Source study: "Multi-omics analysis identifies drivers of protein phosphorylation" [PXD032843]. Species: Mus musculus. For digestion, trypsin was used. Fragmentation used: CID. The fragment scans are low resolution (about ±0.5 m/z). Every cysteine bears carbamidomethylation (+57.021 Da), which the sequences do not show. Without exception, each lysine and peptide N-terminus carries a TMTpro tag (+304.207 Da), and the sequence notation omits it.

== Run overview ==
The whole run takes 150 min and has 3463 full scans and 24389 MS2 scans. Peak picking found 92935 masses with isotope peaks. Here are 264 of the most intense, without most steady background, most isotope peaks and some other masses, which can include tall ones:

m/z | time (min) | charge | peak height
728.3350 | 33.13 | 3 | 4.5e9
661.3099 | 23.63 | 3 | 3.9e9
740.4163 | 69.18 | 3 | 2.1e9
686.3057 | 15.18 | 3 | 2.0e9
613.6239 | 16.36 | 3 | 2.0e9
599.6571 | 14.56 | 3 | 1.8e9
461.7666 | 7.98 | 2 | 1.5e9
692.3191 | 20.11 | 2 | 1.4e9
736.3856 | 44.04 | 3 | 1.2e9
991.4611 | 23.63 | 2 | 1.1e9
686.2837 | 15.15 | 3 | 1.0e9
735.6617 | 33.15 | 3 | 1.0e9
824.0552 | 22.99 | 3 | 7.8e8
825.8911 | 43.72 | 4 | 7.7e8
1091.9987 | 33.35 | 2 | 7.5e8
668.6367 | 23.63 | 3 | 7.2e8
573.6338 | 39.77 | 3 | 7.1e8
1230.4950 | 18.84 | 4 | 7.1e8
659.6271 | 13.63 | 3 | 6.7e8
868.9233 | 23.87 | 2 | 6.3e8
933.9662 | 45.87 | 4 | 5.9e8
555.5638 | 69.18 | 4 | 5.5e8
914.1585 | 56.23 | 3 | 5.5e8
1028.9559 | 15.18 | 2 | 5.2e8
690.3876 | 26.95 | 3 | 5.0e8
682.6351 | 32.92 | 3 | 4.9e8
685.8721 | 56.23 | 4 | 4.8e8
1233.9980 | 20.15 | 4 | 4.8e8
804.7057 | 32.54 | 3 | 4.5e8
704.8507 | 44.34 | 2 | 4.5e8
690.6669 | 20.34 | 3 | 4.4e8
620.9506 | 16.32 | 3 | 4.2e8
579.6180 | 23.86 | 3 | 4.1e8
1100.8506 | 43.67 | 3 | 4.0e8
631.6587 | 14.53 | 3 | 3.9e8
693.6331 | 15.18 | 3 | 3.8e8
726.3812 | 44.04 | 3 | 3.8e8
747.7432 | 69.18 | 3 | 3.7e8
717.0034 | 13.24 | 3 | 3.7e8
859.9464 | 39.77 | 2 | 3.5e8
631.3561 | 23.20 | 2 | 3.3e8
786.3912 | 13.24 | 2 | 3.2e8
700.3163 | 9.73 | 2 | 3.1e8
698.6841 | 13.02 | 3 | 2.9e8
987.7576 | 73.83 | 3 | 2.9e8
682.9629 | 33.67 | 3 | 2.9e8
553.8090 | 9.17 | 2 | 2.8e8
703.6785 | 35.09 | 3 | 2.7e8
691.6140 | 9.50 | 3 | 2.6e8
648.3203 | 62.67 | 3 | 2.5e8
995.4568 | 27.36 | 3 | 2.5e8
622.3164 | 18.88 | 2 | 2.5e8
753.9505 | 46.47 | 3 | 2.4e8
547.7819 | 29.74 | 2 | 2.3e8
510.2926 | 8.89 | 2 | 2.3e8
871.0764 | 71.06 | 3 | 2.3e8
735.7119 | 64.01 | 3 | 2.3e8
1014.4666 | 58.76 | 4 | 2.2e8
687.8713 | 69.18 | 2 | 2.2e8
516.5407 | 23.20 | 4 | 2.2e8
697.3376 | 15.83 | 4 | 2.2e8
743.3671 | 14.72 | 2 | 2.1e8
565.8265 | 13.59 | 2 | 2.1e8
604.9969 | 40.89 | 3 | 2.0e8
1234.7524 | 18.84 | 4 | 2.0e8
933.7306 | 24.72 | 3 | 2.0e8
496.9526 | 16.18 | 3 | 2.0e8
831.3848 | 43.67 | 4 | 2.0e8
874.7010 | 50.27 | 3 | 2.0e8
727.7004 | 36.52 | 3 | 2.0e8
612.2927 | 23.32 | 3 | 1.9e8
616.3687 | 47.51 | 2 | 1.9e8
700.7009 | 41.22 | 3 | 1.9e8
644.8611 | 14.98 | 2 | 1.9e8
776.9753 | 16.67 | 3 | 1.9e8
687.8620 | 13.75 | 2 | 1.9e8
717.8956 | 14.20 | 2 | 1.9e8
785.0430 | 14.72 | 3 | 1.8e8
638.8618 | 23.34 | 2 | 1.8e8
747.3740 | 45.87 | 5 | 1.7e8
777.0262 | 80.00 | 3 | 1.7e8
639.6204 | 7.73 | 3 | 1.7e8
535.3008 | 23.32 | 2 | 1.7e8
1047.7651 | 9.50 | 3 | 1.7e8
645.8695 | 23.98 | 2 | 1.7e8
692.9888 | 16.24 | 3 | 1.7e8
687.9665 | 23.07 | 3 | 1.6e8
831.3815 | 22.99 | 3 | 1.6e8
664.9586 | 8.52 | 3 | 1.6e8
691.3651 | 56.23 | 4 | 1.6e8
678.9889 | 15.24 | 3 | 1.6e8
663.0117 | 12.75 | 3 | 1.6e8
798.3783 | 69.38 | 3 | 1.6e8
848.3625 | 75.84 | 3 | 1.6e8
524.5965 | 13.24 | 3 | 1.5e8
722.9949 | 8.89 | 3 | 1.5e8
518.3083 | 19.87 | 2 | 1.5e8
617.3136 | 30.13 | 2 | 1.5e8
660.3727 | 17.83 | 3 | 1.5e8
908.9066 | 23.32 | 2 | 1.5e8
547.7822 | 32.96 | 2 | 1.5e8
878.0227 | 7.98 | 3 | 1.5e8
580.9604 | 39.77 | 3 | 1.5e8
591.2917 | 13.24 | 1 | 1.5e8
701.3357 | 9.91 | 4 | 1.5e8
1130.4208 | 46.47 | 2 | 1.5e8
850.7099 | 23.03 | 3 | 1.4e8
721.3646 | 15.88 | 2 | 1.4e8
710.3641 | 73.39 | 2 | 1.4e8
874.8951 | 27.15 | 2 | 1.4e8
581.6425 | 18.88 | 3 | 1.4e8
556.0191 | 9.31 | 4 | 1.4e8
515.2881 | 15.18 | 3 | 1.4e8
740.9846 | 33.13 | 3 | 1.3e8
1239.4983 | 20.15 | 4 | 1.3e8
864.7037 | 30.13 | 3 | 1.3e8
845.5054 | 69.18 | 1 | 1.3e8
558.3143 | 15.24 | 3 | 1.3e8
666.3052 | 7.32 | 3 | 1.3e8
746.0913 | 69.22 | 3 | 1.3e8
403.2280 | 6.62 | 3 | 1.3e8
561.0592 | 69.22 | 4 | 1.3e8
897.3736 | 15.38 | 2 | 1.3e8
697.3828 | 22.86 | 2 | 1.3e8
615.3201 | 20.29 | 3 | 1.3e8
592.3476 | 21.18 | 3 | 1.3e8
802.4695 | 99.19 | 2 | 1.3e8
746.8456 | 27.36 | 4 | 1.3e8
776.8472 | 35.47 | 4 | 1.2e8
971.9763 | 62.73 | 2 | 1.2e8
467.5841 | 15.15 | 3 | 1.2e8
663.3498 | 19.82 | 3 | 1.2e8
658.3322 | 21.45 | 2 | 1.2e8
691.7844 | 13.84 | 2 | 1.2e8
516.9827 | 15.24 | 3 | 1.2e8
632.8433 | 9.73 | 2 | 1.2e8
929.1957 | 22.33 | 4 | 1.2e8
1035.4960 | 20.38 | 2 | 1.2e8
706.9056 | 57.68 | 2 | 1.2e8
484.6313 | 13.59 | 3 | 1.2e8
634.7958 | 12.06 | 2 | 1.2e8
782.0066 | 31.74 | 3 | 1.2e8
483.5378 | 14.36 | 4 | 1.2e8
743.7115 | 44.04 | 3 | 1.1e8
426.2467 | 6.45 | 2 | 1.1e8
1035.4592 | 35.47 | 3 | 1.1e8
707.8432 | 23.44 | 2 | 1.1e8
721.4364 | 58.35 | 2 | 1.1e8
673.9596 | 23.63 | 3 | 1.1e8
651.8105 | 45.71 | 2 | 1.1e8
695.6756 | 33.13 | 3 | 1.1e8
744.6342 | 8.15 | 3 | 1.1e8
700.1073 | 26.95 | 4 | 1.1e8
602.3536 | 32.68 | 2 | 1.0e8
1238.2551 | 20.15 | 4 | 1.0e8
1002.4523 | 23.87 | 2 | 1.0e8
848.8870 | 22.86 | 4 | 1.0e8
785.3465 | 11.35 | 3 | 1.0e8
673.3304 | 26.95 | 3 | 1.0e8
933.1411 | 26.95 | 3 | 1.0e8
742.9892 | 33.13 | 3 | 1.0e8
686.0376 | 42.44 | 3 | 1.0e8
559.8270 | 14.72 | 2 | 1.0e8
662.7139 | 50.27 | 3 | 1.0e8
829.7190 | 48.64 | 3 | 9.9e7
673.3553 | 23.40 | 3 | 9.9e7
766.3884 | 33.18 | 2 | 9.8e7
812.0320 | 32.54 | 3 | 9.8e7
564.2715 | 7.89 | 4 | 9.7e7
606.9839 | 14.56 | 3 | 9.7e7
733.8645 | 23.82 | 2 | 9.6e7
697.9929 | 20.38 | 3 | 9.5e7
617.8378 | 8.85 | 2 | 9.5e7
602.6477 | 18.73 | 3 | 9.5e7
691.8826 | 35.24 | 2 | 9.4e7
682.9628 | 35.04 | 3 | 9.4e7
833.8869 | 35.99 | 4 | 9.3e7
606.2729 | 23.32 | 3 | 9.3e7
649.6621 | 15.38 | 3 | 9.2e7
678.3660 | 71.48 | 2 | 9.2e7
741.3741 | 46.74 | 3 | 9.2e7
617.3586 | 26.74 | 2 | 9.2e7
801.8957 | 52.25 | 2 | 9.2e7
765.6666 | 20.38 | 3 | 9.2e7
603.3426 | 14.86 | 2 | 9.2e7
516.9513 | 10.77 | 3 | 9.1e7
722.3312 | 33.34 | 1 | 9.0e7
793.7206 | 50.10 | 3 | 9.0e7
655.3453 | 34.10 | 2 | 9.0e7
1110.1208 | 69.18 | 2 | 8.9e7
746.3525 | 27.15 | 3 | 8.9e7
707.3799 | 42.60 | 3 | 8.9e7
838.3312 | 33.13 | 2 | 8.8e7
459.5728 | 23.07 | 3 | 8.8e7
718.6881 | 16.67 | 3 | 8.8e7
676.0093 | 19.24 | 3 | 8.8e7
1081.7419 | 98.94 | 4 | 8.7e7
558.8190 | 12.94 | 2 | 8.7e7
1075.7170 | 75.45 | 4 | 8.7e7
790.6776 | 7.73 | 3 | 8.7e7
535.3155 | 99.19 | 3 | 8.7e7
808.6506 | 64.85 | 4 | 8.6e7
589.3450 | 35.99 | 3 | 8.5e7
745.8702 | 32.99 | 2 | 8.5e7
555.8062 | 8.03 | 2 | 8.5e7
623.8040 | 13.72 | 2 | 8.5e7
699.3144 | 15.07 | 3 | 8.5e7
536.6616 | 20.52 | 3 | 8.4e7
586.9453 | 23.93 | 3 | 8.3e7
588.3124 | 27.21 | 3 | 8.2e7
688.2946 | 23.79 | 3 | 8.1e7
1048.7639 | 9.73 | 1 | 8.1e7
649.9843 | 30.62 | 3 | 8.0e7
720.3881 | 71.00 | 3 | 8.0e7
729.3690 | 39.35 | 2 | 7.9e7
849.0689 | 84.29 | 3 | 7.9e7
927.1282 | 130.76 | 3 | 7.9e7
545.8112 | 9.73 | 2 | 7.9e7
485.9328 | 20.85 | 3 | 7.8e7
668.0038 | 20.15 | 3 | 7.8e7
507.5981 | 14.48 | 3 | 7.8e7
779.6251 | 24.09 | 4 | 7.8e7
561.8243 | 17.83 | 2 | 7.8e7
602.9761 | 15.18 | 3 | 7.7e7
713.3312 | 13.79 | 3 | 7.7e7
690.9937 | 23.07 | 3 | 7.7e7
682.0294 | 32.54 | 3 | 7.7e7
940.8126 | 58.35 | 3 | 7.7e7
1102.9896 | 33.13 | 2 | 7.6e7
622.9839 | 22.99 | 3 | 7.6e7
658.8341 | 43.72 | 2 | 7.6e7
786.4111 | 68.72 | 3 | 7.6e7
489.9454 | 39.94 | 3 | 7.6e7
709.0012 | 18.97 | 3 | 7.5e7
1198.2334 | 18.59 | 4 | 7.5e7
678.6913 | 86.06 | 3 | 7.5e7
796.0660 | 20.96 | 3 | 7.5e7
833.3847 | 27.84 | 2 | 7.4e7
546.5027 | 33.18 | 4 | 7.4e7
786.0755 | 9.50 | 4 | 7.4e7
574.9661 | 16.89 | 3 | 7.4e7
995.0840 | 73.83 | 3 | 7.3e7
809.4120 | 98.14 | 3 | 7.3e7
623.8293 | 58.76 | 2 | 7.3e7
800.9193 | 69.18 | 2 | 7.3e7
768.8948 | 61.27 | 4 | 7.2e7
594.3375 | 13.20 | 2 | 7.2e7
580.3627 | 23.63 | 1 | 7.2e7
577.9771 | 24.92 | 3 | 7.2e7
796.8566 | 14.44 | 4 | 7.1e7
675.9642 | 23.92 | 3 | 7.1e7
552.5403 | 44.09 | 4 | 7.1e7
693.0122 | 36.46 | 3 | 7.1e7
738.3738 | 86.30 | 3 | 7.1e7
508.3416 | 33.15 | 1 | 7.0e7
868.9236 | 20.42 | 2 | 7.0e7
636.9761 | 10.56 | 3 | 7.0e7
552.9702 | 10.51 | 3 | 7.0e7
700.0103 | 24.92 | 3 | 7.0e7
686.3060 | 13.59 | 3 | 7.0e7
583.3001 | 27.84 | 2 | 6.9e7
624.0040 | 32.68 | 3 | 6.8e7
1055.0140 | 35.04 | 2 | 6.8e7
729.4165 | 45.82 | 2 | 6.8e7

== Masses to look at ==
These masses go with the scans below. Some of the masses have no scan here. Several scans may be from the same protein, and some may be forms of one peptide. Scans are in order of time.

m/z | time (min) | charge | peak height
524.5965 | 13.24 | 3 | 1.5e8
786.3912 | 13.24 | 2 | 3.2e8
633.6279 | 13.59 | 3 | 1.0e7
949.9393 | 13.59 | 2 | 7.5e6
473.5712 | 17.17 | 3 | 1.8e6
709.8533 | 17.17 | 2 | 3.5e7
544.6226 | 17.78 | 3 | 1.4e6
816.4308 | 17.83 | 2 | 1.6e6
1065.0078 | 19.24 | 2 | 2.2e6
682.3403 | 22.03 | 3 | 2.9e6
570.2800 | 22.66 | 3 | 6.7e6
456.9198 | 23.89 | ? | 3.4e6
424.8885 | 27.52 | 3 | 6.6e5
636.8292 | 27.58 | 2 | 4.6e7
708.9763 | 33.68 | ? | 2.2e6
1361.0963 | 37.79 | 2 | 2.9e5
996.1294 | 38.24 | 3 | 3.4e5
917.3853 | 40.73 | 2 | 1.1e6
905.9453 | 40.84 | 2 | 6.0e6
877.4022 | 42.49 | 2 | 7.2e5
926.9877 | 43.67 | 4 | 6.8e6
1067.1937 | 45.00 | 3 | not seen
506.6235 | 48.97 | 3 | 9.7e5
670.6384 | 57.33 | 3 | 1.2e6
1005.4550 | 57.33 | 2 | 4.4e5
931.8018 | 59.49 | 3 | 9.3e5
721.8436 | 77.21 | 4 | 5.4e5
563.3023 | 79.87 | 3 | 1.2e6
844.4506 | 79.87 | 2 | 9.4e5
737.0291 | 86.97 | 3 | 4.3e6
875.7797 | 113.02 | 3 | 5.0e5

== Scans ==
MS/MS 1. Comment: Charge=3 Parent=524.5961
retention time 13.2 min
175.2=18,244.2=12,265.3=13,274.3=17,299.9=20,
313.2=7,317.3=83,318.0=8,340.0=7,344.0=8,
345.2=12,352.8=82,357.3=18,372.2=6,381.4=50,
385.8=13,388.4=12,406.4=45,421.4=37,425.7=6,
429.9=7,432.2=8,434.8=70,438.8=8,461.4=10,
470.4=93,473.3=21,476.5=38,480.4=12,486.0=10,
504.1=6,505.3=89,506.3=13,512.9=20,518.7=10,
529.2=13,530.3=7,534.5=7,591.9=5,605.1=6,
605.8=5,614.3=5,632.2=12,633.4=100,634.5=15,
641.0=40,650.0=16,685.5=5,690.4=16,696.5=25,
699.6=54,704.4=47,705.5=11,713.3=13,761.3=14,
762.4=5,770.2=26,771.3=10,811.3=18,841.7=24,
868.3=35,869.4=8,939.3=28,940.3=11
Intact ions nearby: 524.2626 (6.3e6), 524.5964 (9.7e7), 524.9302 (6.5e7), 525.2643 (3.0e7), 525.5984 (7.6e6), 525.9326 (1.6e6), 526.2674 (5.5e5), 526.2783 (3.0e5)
Annotation:
- y1, 175.2
- y5++, 265.3
- y2, 274.3
- y6-H3PO4++, 299.9
- y3, 345.2
- y7-H3PO4++, 357.3
- y8-H3PO4++, 385.8
- y7++, 406.4
- y9-H3PO4++, 421.4
- y8-H2O++, 425.7
- b6-H2O++, 429.9
- y4, 432.2
- y8++, 434.8
- b6++, 438.8
- y9-H2O++, 461.4
- y9++, 470.4
- b7-H3PO4++, 473.3
- b2, 505.3
- b2 isotope, 506.3
- parent-H2O+++, 518.7
- y5, 529.2
- y10++, 534.5
- b9++, 614.3
- b3, 633.4
- b3 isotope, 634.5
- b10-H2O++, 641.0
- b10++, 650.0
- b11-H2O++, 690.4
- b11++, 699.6
- b4, 704.4
- b4 isotope, 705.5
- y7-H3PO4, 713.3
- b5, 761.3
- b5 isotope, 762.4
- y7, 811.3
- y8, 868.3
- y8 isotope, 869.4
- y9, 939.3
- y9 isotope, 940.3
Peptide call: TVQAGDS(ph)PSAVR, probability 99%

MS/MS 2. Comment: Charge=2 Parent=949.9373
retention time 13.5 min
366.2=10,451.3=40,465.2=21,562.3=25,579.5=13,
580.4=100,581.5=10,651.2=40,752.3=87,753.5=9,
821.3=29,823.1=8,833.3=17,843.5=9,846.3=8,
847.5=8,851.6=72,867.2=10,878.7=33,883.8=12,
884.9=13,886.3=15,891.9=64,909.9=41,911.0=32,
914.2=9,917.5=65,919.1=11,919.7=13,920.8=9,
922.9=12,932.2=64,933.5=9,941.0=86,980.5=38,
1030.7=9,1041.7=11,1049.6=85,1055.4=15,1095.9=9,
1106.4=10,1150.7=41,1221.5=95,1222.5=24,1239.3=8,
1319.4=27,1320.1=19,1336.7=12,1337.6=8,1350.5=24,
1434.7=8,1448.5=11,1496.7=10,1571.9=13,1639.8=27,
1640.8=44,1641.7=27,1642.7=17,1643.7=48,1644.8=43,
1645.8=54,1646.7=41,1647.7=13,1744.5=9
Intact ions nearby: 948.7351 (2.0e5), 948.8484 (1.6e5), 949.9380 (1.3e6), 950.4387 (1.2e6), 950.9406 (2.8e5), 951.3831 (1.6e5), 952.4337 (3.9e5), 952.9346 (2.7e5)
Annotation:
- y1, 451.3
- b1, 465.2
- y2-H2O, 562.3
- y2, 580.4
- y2 isotope, 581.5
- b3, 651.2
- b4 or y4, 752.3
- y5-H3PO4, 821.3
- b5-H2O, 833.3
- parent-H2O++, 941.0
- b6, 980.5
- y7-H3PO4, 1049.6
- b8-H3PO4, 1106.4
- y8-H3PO4, 1150.7
- b9-H3PO4, 1221.5
- b9-H3PO4 isotope, 1222.5
- b9, 1319.4
- y10-H3PO4, 1336.7
- y10-H3PO4 isotope, 1337.6
- b10-H3PO4, 1350.5
- y10, 1434.7
- b10, 1448.5
Peptide call: CGETVES(ph)GDEK, probability 99%

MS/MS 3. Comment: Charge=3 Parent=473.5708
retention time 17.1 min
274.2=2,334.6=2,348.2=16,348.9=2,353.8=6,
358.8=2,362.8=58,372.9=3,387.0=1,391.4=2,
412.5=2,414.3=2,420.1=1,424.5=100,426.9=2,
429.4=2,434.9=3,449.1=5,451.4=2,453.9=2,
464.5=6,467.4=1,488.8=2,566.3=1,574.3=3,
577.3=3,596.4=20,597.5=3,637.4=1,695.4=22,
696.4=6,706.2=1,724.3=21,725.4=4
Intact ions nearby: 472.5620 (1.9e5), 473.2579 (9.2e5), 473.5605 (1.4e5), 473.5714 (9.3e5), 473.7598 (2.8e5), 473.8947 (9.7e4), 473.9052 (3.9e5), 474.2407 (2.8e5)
Annotation:
- b4++, 348.2
- y6-H2O++, 353.8
- y6++, 362.8
- y7++, 412.5
- b3, 596.4
- b3 isotope, 597.5
- b4, 695.4
- b4 isotope, 696.4
- y6, 724.3
Peptide call: GAYVPSS(ph)PTR, probability 70%; GAYVPS(ph)SPTR, probability 10%; GAYVPSSPT(ph)R, probability 5%; anything else, probability 15%
Too few site-determining ions to place the modification firmly.

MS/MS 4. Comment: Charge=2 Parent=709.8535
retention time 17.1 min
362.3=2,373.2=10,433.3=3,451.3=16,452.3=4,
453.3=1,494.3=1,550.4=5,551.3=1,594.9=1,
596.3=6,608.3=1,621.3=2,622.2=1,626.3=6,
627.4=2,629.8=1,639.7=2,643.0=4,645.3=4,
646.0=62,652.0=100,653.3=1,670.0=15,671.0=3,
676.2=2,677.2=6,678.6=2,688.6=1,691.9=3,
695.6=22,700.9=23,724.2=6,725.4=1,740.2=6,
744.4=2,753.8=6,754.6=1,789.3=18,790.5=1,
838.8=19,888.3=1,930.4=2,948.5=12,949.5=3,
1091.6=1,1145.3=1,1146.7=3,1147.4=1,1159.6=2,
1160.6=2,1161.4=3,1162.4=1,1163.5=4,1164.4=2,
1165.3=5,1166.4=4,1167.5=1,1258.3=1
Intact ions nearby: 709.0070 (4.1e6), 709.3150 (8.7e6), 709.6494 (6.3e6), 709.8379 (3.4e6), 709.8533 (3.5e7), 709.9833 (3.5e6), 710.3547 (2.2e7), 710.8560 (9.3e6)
Annotation:
- y3, 373.2
- b2, 433.3
- b3, 596.3
- y6-H3PO4, 626.3
- y6-H3PO4 isotope, 627.4
- b4-H2O, 677.2
- b4, 695.6
- parent-H2O++, 700.9
- y6, 724.2
- y8-H3PO4, 888.3
- b7-H3PO4, 948.5
- b7-H3PO4 isotope, 949.5
- b9-H3PO4, 1146.7
Peptide call: GAYVPSS(ph)PTR, probability 70%; GAYVPS(ph)SPTR, probability 25%; GAYVPSSPT(ph)R, probability 5%
Too few site-determining ions to place the modification firmly.

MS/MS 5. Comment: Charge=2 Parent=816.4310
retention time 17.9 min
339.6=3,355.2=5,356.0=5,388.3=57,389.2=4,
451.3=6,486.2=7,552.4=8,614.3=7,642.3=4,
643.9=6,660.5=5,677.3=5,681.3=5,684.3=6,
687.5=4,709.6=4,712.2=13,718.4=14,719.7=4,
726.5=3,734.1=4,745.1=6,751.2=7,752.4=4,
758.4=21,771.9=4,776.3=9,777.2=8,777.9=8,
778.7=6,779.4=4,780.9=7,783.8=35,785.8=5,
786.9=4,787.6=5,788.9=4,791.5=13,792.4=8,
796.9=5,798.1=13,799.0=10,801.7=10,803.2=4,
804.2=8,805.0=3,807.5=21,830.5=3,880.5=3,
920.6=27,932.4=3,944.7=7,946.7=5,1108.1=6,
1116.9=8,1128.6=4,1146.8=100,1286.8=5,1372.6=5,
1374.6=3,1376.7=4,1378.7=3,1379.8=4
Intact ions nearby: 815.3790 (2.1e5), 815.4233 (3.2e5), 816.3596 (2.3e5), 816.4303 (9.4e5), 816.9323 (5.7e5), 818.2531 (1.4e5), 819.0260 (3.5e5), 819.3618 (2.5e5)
Annotation:
- y1, 451.3
- b1, 486.2
- y2, 552.4
- b3-H3PO4, 614.3
- y3, 681.3
- a3, 684.3
- b3, 712.2
- b4-H2O, 791.5
- b4-H2O isotope, 792.4
- parent-H2O++, 807.5
- b5, 880.5
- y6, 920.6
- y8-H2O, 1128.6
- y8, 1146.8
Peptide call: T(ph)PEPAAETK, probability 99%

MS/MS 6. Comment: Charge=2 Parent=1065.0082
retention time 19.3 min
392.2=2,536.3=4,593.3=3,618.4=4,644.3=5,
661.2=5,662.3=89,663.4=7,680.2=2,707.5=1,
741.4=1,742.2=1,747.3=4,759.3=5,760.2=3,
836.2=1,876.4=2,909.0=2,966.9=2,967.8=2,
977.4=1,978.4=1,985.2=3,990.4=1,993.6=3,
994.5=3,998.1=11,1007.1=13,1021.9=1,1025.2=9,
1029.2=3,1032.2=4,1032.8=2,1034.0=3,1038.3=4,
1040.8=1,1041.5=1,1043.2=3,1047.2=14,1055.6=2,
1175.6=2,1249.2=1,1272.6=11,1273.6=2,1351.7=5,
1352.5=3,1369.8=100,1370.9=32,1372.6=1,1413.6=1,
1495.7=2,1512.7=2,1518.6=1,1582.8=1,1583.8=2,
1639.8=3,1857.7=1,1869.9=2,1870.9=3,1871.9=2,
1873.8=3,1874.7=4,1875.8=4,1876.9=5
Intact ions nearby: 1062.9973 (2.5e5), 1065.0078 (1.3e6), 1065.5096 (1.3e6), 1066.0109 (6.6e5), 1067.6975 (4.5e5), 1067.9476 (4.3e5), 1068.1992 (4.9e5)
Annotation:
- b1, 392.2
- b3, 536.3
- b4, 593.3
- y6, 618.4
- b5-H3PO4, 662.3
- b5-H3PO4 isotope, 663.4
- y7, 747.3
- b6-H3PO4, 759.3
- y8, 876.4
- y11, 1175.6
- y12, 1272.6
- y12 isotope, 1273.6
- y13-H2O, 1351.7
- y13-H2O isotope, 1352.5
- y13, 1369.8
- y13 isotope, 1370.9
- b12-H3PO4, 1413.6
- y15-H3PO4, 1495.7
- b13-H3PO4, 1512.7
- y16-H3PO4, 1582.8
- b14-H3PO4, 1583.8
- y17-H3PO4, 1639.8
Peptide call: SGSGS(ph)PPPTTEEVAATTR, probability 98%

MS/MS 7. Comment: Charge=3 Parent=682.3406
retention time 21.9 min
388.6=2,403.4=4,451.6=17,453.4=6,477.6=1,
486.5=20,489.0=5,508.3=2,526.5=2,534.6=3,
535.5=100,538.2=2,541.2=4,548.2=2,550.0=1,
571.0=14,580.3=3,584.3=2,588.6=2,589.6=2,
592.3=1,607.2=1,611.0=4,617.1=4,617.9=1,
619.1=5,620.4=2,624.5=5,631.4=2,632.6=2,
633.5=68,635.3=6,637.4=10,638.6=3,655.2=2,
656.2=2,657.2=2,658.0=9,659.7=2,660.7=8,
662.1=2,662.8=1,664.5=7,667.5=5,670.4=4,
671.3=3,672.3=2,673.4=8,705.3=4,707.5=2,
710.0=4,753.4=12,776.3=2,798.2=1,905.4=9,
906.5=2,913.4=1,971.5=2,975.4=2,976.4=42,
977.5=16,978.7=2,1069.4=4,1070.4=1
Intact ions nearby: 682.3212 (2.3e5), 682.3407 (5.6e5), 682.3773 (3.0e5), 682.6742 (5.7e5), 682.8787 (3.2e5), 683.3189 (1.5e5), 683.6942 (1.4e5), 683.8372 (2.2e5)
Annotation:
- y1, 451.6
- y7-H3PO4++, 486.5
- y7++, 535.5
- y8++, 571.0
- y2, 580.3
- y9++, 635.3
- y3, 637.4
- b4, 705.3
- b5, 776.3
- b6, 905.4
- b6 isotope, 906.5
- y7-H3PO4, 971.5
- b7, 976.4
- b7 isotope, 977.5
- y7, 1069.4
- y7 isotope, 1070.4
Peptide call: AEEAAEAPS(ph)PAGEK, probability 99%

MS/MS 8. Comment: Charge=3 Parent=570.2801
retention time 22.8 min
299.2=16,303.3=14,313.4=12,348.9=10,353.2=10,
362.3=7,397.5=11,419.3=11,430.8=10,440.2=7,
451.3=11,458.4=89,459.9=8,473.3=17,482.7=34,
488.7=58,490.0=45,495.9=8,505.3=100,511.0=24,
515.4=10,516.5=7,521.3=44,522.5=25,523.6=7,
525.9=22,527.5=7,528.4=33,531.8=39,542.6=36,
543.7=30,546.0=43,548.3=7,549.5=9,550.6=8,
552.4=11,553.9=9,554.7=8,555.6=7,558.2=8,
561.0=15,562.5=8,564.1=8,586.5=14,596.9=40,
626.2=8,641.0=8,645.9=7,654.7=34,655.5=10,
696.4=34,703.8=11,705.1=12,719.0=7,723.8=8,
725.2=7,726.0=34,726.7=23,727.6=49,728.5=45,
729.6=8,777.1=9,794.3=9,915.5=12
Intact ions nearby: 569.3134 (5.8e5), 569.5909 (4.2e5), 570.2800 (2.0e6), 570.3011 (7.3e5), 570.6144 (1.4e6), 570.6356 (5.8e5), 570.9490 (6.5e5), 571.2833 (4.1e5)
Annotation:
- y2, 303.3
- b1, 362.3
- b6-H3PO4++, 397.5
- y3, 440.2
- y7++, 458.4
- b3-H3PO4, 528.4
- y9++, 542.6
- b8-H2O++, 562.5
- b9-H3PO4++, 586.5
- b10-H3PO4++, 654.7
- b5-H3PO4, 696.4
- b10++, 703.8
- b5, 794.3
- y7, 915.5
Peptide call: GPS(ph)PAPLHQHHF, probability 99%

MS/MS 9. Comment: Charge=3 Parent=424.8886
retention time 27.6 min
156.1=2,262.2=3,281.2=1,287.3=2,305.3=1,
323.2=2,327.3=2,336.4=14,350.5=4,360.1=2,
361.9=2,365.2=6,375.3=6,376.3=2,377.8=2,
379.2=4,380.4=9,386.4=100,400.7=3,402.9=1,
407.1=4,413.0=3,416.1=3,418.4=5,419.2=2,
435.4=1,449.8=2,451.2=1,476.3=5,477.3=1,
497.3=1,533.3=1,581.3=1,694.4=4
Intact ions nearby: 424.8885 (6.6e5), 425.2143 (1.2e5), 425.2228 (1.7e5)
Annotation:
- y2, 262.2
- y5++, 287.3
- y3, 375.3
- y7-H3PO4++, 379.2
- b5-H3PO4++, 400.7
- b1, 418.4
- y4, 476.3
- y4 isotope, 477.3
Peptide call: LDS(ph)PTLSR, probability 90%

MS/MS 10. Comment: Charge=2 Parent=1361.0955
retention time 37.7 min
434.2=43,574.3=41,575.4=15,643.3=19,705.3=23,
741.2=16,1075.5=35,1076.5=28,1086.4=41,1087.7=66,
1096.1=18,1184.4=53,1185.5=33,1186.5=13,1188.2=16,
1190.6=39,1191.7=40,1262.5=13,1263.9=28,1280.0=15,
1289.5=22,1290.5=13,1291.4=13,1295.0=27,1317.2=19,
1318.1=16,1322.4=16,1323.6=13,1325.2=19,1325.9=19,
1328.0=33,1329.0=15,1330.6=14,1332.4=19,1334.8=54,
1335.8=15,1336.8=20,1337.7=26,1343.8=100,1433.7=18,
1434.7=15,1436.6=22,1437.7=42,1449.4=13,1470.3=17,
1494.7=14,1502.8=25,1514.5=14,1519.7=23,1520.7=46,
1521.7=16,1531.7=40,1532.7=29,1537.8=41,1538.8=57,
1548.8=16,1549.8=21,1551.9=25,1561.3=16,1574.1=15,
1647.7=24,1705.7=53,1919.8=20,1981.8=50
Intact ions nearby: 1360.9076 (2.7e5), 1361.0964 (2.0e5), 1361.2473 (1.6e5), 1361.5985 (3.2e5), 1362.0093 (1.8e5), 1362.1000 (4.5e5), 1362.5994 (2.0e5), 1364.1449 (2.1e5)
Annotation:
- b1, 434.2
- y5, 574.3
- y5 isotope, 575.4
- y6-H3PO4, 643.3
- b4, 705.3
- y6, 741.2
- b8, 1075.5
- b8 isotope, 1076.5
- y11-H3PO4, 1086.4
- y21++, 1096.1
- y11, 1184.4
- y11 isotope, 1185.5
- b9, 1190.6
- b10, 1289.5
- b10 isotope, 1290.5
- y14-H3PO4, 1433.7
- y14-H3PO4 isotope, 1434.7
- b11, 1436.6
- b12-H2O, 1519.7
- y14, 1531.7
- y14 isotope, 1532.7
- b12, 1537.8
- y15-H3PO4, 1548.8
- y18, 1919.8
Peptide call: EPSSPGTDDVFTPGSSDS(ph)PSSQR, probability 80%; EPSSPGTDDVFTPGSS(ph)DSPSSQR, probability 5%; EPSSPGTDDVFTPGS(ph)SDSPSSQR, probability 5%
Too few site-determining ions to place the modification firmly.

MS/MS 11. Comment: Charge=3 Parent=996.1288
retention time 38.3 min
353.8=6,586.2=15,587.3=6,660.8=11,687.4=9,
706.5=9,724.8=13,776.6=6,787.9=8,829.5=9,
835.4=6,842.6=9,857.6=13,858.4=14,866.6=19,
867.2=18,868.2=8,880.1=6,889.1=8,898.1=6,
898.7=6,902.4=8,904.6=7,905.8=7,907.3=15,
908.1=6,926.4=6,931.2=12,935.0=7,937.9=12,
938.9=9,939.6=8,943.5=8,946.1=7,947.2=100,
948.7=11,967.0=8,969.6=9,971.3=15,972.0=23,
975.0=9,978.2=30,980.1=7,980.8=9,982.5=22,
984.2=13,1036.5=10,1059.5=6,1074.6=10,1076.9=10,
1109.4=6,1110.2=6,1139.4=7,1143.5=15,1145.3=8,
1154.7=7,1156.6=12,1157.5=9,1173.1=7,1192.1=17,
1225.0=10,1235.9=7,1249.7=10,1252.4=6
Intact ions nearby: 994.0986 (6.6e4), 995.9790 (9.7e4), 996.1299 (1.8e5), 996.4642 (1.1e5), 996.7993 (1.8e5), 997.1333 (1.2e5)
Annotation:
- y6, 586.2
- b9++, 660.8
- y7, 687.4
- b10++, 724.8
- y9, 829.5
- y18-H3PO4++, 858.4
- y19-H2O++, 967.0
- b7, 1036.5
- y11, 1059.5
- y12-NH3, 1139.4
- y22++, 1154.7
- y12, 1156.6
- y12 isotope, 1157.5
- b20-H2O++, 1192.1
- b22-H3PO4++, 1235.9
- b21++, 1249.7
Peptide call: TSSVVEEHFQGSAS(ph)PTEAATPAAGDR, probability 60%; TSSVVEEHFQGS(ph)ASPTEAATPAAGDR, probability 35%
Too few site-determining ions to place the modification firmly.

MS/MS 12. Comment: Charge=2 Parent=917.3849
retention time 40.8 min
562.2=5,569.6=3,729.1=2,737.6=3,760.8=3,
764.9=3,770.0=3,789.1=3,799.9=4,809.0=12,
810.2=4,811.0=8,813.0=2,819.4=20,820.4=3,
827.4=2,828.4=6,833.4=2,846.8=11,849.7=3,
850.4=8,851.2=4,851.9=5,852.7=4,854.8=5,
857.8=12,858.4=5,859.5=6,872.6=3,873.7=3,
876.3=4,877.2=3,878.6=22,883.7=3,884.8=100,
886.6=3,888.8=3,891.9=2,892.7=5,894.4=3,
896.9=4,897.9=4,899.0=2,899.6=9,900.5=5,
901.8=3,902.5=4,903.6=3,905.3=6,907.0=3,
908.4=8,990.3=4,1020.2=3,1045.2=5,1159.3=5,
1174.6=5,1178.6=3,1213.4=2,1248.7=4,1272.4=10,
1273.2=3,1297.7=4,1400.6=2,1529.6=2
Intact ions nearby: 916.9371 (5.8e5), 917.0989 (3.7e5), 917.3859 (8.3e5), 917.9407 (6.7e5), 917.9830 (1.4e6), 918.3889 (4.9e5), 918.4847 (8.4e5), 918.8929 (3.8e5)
Annotation:
- y5, 562.2
- b4-H3PO4, 729.1
- y7, 789.1
- b4-H2O or b12-H3PO4++, 809.0
- b4, 827.4
- b5-H3PO4, 876.3
- b5-H3PO4 isotope, 877.2
- y9-NH3, 990.3
- b6, 1045.2
- b7, 1159.3
- b8, 1272.4
- b9, 1400.6
- b10, 1529.6
Peptide call: S(ph)S(ph)TSFANIQENAT, probability 30%; SS(ph)T(ph)SFANIQENAT, probability 25%; S(ph)ST(ph)SFANIQENAT, probability 15%; SS(ph)TS(ph)FANIQENAT, probability 10%; anything else, probability 20%
Too few site-determining ions to place the modification firmly.

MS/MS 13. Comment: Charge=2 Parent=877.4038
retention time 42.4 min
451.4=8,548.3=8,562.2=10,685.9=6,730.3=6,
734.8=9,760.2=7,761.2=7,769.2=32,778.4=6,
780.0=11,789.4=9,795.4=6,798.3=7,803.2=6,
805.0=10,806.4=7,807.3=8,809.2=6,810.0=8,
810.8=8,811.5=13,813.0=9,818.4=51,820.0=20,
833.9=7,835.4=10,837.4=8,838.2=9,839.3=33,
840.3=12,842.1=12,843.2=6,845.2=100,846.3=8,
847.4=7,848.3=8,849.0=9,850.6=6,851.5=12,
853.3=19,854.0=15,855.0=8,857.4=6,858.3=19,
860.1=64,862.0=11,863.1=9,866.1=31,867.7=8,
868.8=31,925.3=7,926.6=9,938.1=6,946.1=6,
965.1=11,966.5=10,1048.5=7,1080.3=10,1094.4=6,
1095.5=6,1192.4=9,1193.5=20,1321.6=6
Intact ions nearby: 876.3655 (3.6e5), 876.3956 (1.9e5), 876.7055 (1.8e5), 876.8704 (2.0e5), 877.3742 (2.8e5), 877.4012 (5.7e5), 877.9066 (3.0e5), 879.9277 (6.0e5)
Annotation:
- y5 or b3-H2O, 562.2
- y7, 789.4
- y8, 860.1
- b6, 965.1
- b8-H3PO4, 1094.4
- b8, 1192.4
Peptide call: SSTS(ph)FANIQENAT, probability 25%; SS(ph)TSFANIQENAT, probability 10%; SST(ph)SFANIQENAT, probability 5%; S(ph)STSFANIQENAT, probability 5%; anything else, probability 55%
Too few site-determining ions to place the modification firmly.

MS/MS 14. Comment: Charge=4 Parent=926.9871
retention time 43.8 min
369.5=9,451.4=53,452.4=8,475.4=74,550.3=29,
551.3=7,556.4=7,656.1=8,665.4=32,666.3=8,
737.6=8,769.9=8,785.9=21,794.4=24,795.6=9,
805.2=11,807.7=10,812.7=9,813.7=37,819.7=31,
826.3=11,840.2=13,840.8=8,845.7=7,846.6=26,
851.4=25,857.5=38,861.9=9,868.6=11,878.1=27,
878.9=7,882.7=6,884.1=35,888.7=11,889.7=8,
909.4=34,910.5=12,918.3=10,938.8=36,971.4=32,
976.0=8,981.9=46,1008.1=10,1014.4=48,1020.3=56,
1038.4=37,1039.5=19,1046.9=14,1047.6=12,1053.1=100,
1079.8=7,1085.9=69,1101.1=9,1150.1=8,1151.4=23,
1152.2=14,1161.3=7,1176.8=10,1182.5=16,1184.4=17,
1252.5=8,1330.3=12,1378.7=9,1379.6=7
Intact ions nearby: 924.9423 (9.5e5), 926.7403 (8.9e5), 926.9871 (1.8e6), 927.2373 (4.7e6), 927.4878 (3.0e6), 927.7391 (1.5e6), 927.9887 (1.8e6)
Annotation:
- b1++, 369.5
- y1, 451.4
- y1 isotope, 452.4
- b3++, 475.4
- y2, 550.3
- y2 isotope, 551.3
- y3, 665.4
- y3 isotope, 666.3
- b1, 737.6
- y4, 794.4
- b15-H3PO4+++, 819.7
- b8-H3PO4++, 868.6
- y5, 909.4
- y5 isotope, 910.5
- b18-H3PO4+++, 938.8
- b18+++ or y15-H3PO4++, 971.4
- b19-H3PO4+++, 981.9
- b19+++, 1014.4
- y15++, 1020.3
- y6, 1038.4
- y6 isotope, 1039.5
- b21+++, 1085.9
- y7, 1151.4
- b13++, 1176.8
- y8, 1252.5
- y19++, 1378.7
Peptide call: KPDGVKES(ph)TESSNTTIEDEDVK, probability 40%; KPDGVKESTES(ph)SNTTIEDEDVK, probability 20%; KPDGVKESTESS(ph)NTTIEDEDVK, probability 20%; KPDGVKESTESSNT(ph)TIEDEDVK, probability 10%; anything else, probability 10%
Too few site-determining ions to place the modification firmly.

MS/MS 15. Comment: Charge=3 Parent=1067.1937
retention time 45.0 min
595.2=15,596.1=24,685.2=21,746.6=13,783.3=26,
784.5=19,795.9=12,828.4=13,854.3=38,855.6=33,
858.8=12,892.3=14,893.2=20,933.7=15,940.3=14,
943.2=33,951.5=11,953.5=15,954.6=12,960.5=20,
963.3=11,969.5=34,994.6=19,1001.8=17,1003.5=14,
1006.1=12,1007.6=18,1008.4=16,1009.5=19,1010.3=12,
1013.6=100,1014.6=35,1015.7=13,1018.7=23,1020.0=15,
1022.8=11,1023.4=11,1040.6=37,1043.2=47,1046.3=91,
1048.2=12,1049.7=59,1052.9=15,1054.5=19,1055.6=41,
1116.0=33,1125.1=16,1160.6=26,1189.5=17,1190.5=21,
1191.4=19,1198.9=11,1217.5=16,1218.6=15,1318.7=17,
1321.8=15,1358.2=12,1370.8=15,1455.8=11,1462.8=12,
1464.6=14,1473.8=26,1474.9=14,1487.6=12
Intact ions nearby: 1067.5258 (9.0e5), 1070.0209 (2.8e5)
Annotation:
- y6, 783.3
- y7, 854.3
- b5-H2O, 855.6
- b15-H3PO4++, 943.2
- y8, 953.5
- y8 isotope, 954.6
- b6, 1040.6
- y9, 1054.5
- y10, 1217.5
- y10 isotope, 1218.6
- y11, 1318.7
- y23++, 1321.8
Peptide call: RPLTTS(ph)PSLEGTQETYTVAHEENVR, probability 55%; RPLTTSPS(ph)LEGTQETYTVAHEENVR, probability 10%; RPLT(ph)TSPSLEGTQETYTVAHEENVR, probability 10%; RPLTT(ph)SPSLEGTQETYTVAHEENVR, probability 5%; anything else, probability 20%
Too few site-determining ions to place the modification firmly.

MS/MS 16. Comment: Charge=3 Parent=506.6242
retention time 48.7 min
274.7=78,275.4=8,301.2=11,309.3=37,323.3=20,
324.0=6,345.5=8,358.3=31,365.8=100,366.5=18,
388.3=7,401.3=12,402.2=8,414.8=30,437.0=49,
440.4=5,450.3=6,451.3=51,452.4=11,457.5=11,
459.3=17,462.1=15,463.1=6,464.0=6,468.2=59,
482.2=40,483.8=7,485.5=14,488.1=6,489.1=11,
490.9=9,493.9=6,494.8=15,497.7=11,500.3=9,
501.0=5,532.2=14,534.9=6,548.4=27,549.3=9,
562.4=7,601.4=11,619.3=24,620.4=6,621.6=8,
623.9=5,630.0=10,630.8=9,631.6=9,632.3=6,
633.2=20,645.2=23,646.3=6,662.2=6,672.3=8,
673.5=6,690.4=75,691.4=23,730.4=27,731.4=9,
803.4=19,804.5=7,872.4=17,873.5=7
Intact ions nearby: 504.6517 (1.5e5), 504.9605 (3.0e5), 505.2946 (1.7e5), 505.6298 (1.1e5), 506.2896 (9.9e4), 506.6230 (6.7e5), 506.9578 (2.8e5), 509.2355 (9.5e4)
Annotation:
- y2++, 274.7
- y3-H3PO4++, 309.3
- y3++, 358.3
- y4-H3PO4++, 365.8
- y5-H3PO4++, 401.3
- y4++, 414.8
- b6-H3PO4++, 437.0
- y5++, 450.3
- y1, 451.3
- y1 isotope, 452.4
- y6++, 493.9
- b2, 532.2
- y2, 548.4
- y2 isotope, 549.3
- b3-H2O, 601.4
- b3, 619.3
- b3 isotope, 620.4
- b4, 690.4
- b4 isotope, 691.4
- y4-H3PO4, 730.4
- y4-H3PO4 isotope, 731.4
- b5, 803.4
- b5 isotope, 804.5
Peptide call: LNSALS(ph)PK, probability 99%

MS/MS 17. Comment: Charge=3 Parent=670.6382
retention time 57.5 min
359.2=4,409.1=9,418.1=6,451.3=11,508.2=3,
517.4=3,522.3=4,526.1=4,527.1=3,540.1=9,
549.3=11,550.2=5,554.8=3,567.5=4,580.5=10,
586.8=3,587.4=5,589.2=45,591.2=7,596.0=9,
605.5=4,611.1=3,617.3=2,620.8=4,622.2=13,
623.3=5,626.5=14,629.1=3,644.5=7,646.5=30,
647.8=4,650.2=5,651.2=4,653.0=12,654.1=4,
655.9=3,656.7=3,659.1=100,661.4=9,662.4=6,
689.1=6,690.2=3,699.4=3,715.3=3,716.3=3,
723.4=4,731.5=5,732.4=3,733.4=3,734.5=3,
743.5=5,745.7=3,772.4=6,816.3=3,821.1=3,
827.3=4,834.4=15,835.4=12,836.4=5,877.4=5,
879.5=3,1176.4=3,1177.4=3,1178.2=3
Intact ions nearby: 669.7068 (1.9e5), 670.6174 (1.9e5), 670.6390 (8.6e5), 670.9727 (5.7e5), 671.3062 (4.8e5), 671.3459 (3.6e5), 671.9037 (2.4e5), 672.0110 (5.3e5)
Annotation:
- y3, 359.2
- y4, 526.1
- y9++, 540.1
- b2, 549.3
- b2 isotope, 550.2
- y10++, 589.2
- y5-H3PO4, 591.2
- b9++, 596.0
- b3, 646.5
- b10++, 661.4
- y5, 689.1
- y5 isotope, 690.2
- b5, 834.4
- y7, 877.4
- y10, 1176.4
Peptide call: LMPSTPDSGMYS(ph)PSR, probability 95%

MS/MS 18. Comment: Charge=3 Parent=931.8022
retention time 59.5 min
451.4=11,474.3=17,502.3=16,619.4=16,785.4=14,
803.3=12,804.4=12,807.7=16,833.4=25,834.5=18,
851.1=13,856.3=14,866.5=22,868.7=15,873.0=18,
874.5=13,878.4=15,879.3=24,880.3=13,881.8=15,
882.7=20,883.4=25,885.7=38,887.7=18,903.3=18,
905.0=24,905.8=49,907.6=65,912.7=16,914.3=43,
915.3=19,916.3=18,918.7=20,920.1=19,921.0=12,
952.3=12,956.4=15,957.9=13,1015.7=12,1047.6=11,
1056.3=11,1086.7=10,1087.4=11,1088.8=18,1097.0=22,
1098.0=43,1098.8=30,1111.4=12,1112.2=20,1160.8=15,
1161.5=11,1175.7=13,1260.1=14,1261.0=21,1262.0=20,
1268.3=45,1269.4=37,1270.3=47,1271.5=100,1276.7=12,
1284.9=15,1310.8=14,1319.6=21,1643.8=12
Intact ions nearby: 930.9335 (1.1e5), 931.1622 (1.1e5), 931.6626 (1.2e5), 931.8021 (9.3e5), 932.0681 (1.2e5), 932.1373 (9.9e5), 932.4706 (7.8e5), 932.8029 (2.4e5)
Annotation: nothing assigned
Peptide call: no reliable match

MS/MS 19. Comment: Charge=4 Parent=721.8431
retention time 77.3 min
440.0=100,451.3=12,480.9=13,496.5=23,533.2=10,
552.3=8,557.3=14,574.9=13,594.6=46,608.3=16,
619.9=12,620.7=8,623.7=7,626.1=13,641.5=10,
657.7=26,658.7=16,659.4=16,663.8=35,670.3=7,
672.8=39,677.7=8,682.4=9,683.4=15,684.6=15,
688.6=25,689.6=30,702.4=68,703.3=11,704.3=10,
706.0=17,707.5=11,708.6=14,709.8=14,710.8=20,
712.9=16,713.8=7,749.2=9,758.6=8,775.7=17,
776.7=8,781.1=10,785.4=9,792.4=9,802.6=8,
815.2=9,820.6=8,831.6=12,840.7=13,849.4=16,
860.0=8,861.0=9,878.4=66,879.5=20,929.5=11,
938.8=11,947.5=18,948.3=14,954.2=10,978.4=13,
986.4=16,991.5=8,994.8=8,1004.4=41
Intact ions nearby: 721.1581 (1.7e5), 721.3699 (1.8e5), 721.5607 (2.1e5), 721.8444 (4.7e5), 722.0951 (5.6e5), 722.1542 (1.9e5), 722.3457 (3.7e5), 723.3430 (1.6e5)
Annotation:
- y8++, 440.0
- y5, 557.3
- y11++, 594.6
- b3, 608.3
- y7-H3PO4, 683.4
- b5, 792.4
- y15++, 802.6
- b13++, 849.4
- y16++, 860.0
- y8, 878.4
- y8 isotope, 879.5
- b15++, 947.5
- y18++, 954.2
- b6, 978.4
- y9, 991.5
- b16++, 1004.4
Peptide call: ESSPSWSTDSSLEPVLPGS(ph)PTPSR, probability 95%

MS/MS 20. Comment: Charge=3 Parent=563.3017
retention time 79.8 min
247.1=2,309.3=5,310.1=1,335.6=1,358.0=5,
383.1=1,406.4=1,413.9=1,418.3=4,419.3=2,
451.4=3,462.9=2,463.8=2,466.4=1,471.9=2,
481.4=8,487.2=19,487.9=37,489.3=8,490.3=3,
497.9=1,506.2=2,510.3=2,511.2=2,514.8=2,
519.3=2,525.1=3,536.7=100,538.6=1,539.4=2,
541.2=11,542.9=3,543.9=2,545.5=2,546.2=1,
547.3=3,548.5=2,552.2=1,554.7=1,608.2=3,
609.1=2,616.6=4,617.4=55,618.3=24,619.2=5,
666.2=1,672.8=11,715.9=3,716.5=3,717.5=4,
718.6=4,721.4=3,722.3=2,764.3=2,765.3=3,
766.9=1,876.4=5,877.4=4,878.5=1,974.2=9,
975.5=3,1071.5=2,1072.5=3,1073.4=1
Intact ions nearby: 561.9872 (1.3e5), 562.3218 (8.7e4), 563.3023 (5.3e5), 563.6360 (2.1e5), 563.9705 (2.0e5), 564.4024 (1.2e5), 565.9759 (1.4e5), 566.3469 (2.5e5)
Annotation:
- y2, 247.1
- b1, 418.3
- b6++, 462.9
- y8++, 487.9
- b2, 489.3
- b2 isotope, 490.3
- y5-H3PO4, 510.3
- y9++, 536.7
- b7++, 541.2
- y5, 608.2
- b3, 617.4
- b3 isotope, 618.3
- b10-H3PO4++, 672.8
- y6, 764.3
- y8-H3PO4, 876.4
- y9, 1071.5
Peptide call: LAQPPLRPPS(ph)PM, probability 99%

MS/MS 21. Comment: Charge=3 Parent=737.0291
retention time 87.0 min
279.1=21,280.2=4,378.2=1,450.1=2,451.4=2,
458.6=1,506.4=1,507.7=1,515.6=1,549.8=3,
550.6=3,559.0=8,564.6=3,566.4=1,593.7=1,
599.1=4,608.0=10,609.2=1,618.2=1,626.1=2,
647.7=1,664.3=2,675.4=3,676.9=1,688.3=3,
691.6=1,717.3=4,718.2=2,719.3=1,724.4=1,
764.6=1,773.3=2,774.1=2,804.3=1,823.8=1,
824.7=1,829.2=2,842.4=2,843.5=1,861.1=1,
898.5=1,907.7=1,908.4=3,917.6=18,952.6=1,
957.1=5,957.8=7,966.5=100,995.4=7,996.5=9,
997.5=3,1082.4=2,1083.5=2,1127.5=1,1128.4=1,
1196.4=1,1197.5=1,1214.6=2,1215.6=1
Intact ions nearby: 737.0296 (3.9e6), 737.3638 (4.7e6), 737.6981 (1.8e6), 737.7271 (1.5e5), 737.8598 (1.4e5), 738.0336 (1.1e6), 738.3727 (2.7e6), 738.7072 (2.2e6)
Annotation:
- y2, 279.1
- b9-H3PO4++, 559.0
- b9++, 608.0
- y6, 664.3
- b4-H3PO4, 675.4
- b4, 773.3
- b16-H2O++, 957.1
- b16++, 966.5
- y9, 995.4
- b7-H2O, 996.5
- b7-H2O isotope, 997.5
- b9, 1214.6
- b9 isotope, 1215.6
Peptide call: TSS(ph)ISGPLSPAYTGQVPY, probability 35%; TS(ph)SISGPLSPAYTGQVPY, probability 30%; TSSIS(ph)GPLSPAYTGQVPY, probability 20%; T(ph)SSISGPLSPAYTGQVPY, probability 10%
Too few site-determining ions to place the modification firmly.

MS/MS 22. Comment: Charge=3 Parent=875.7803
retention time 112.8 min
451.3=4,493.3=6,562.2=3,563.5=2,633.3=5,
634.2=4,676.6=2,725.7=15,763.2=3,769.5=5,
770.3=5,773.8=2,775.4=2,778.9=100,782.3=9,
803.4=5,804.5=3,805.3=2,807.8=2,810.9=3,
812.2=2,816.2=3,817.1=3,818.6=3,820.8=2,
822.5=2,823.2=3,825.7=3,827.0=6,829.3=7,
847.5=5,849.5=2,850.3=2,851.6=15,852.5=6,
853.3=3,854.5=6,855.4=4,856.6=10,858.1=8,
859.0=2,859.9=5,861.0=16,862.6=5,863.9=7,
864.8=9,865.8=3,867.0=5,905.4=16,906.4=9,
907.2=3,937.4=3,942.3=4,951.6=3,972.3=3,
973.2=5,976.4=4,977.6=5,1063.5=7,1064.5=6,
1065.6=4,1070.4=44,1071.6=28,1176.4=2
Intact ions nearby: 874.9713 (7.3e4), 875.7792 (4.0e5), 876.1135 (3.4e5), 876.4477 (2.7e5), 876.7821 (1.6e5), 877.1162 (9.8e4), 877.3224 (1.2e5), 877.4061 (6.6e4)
Annotation:
- b10++, 725.7
- y15++, 778.9
- b11++, 782.3
- b4, 829.3
- b13++, 861.0
- y8, 905.4
- y8 isotope, 906.4
- b5, 942.3
- y9, 976.4
- y10, 1063.5
- b6, 1070.4
- b6 isotope, 1071.6
Peptide call: S(ph)IEDLQPPNALSAPFTNSLAR, probability 90%

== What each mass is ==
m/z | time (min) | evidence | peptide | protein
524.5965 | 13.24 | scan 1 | TVQAGDS(ph)PSAVR | Cdhr5
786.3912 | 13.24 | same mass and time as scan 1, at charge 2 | TVQAGDS(ph)PSAVR | Cdhr5
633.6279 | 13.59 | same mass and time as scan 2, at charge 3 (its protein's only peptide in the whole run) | CGETVES(ph)GDEK | Dbr1 (rests on one peptide)
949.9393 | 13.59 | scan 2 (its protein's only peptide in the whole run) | CGETVES(ph)GDEK | Dbr1 (rests on one peptide)
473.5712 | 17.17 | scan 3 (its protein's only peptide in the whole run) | GAYVPSS(ph)PTR (site uncertain) | Wipi2 (rests on one peptide)
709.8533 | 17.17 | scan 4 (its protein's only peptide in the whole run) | GAYVPSS(ph)PTR (site uncertain) | Wipi2 (rests on one peptide)
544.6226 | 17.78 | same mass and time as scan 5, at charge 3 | T(ph)PEPAAETK | Spen
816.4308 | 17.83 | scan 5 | T(ph)PEPAAETK | Spen
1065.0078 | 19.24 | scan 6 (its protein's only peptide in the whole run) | SGSGS(ph)PPPTTEEVAATTR | Slc5a2 (rests on one peptide)
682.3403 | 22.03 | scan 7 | AEEAAEAPS(ph)PAGEK | Spen
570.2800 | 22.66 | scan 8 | GPS(ph)PAPLHQHHF | Limd1
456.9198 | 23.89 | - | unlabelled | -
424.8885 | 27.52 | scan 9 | LDS(ph)PTLSR | Slc9a1
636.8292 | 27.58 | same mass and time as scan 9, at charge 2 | LDS(ph)PTLSR | Slc9a1
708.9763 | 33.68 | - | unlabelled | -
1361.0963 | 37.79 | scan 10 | EPSSPGTDDVFTPGSSDS(ph)PSSQR (site uncertain) | Slc9a1
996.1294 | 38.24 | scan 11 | TSSVVEEHFQGSAS(ph)PTEAATPAAGDR (site uncertain) | Zzef1
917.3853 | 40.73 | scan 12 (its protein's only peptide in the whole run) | S(ph)S(ph)TSFANIQENAT (only a guess) | Ostm1, if the peptide is right (rests on one peptide)
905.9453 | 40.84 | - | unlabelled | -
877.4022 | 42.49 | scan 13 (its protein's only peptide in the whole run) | SSTS(ph)FANIQENAT (only a guess) | Ostm1, if the peptide is right (rests on one peptide)
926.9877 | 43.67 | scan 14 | KPDGVKES(ph)TESSNTTIEDEDVK (site uncertain) | Camk2d
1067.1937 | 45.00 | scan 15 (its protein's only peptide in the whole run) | RPLTTS(ph)PSLEGTQETYTVAHEENVR (uncertain) | Mcrip2, if the peptide is right (rests on one peptide)
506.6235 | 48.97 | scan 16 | LNSALS(ph)PK | Spen
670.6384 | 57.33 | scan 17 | LMPSTPDSGMYS(ph)PSR | Arid1a
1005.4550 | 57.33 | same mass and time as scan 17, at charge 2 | LMPSTPDSGMYS(ph)PSR | Arid1a
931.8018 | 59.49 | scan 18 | unlabelled | -
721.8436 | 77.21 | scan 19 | ESSPSWSTDSSLEPVLPGS(ph)PTPSR | Limd1
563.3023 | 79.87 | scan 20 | LAQPPLRPPS(ph)PM | Cdhr5
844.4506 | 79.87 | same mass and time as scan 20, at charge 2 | LAQPPLRPPS(ph)PM | Cdhr5
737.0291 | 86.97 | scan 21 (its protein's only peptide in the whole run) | TSS(ph)ISGPLSPAYTGQVPY (site uncertain) | Sptbn1 (rests on one peptide)
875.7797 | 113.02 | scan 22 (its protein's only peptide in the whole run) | S(ph)IEDLQPPNALSAPFTNSLAR | Fmnl3 (rests on one peptide)

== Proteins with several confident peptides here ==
- Scans 1 and 20: 2 peptides of Cadherin-related family member 5 (Cdhr5, Q8VHF2). These scans cover residues 712-723 and 747-758 of its 831 residues.
- Scans 5, 7 and 16: 3 peptides of Msx2-interacting protein (Spen, Q62504). These scans cover residues 1072-1079, 1634-1642 and 1674-1687 of its 3644 residues.
- Scans 8 and 19: 2 peptides of LIM domain-containing protein 1 (Limd1, Q9QXD8). These scans cover residues 395-418 and 657-668 of its 668 residues.
- Scans 9 and 10: 2 peptides of Sodium/hydrogen exchanger 1 (Slc9a1, Q61165). These scans cover residues 695-702 and 773-795 of its 820 residues.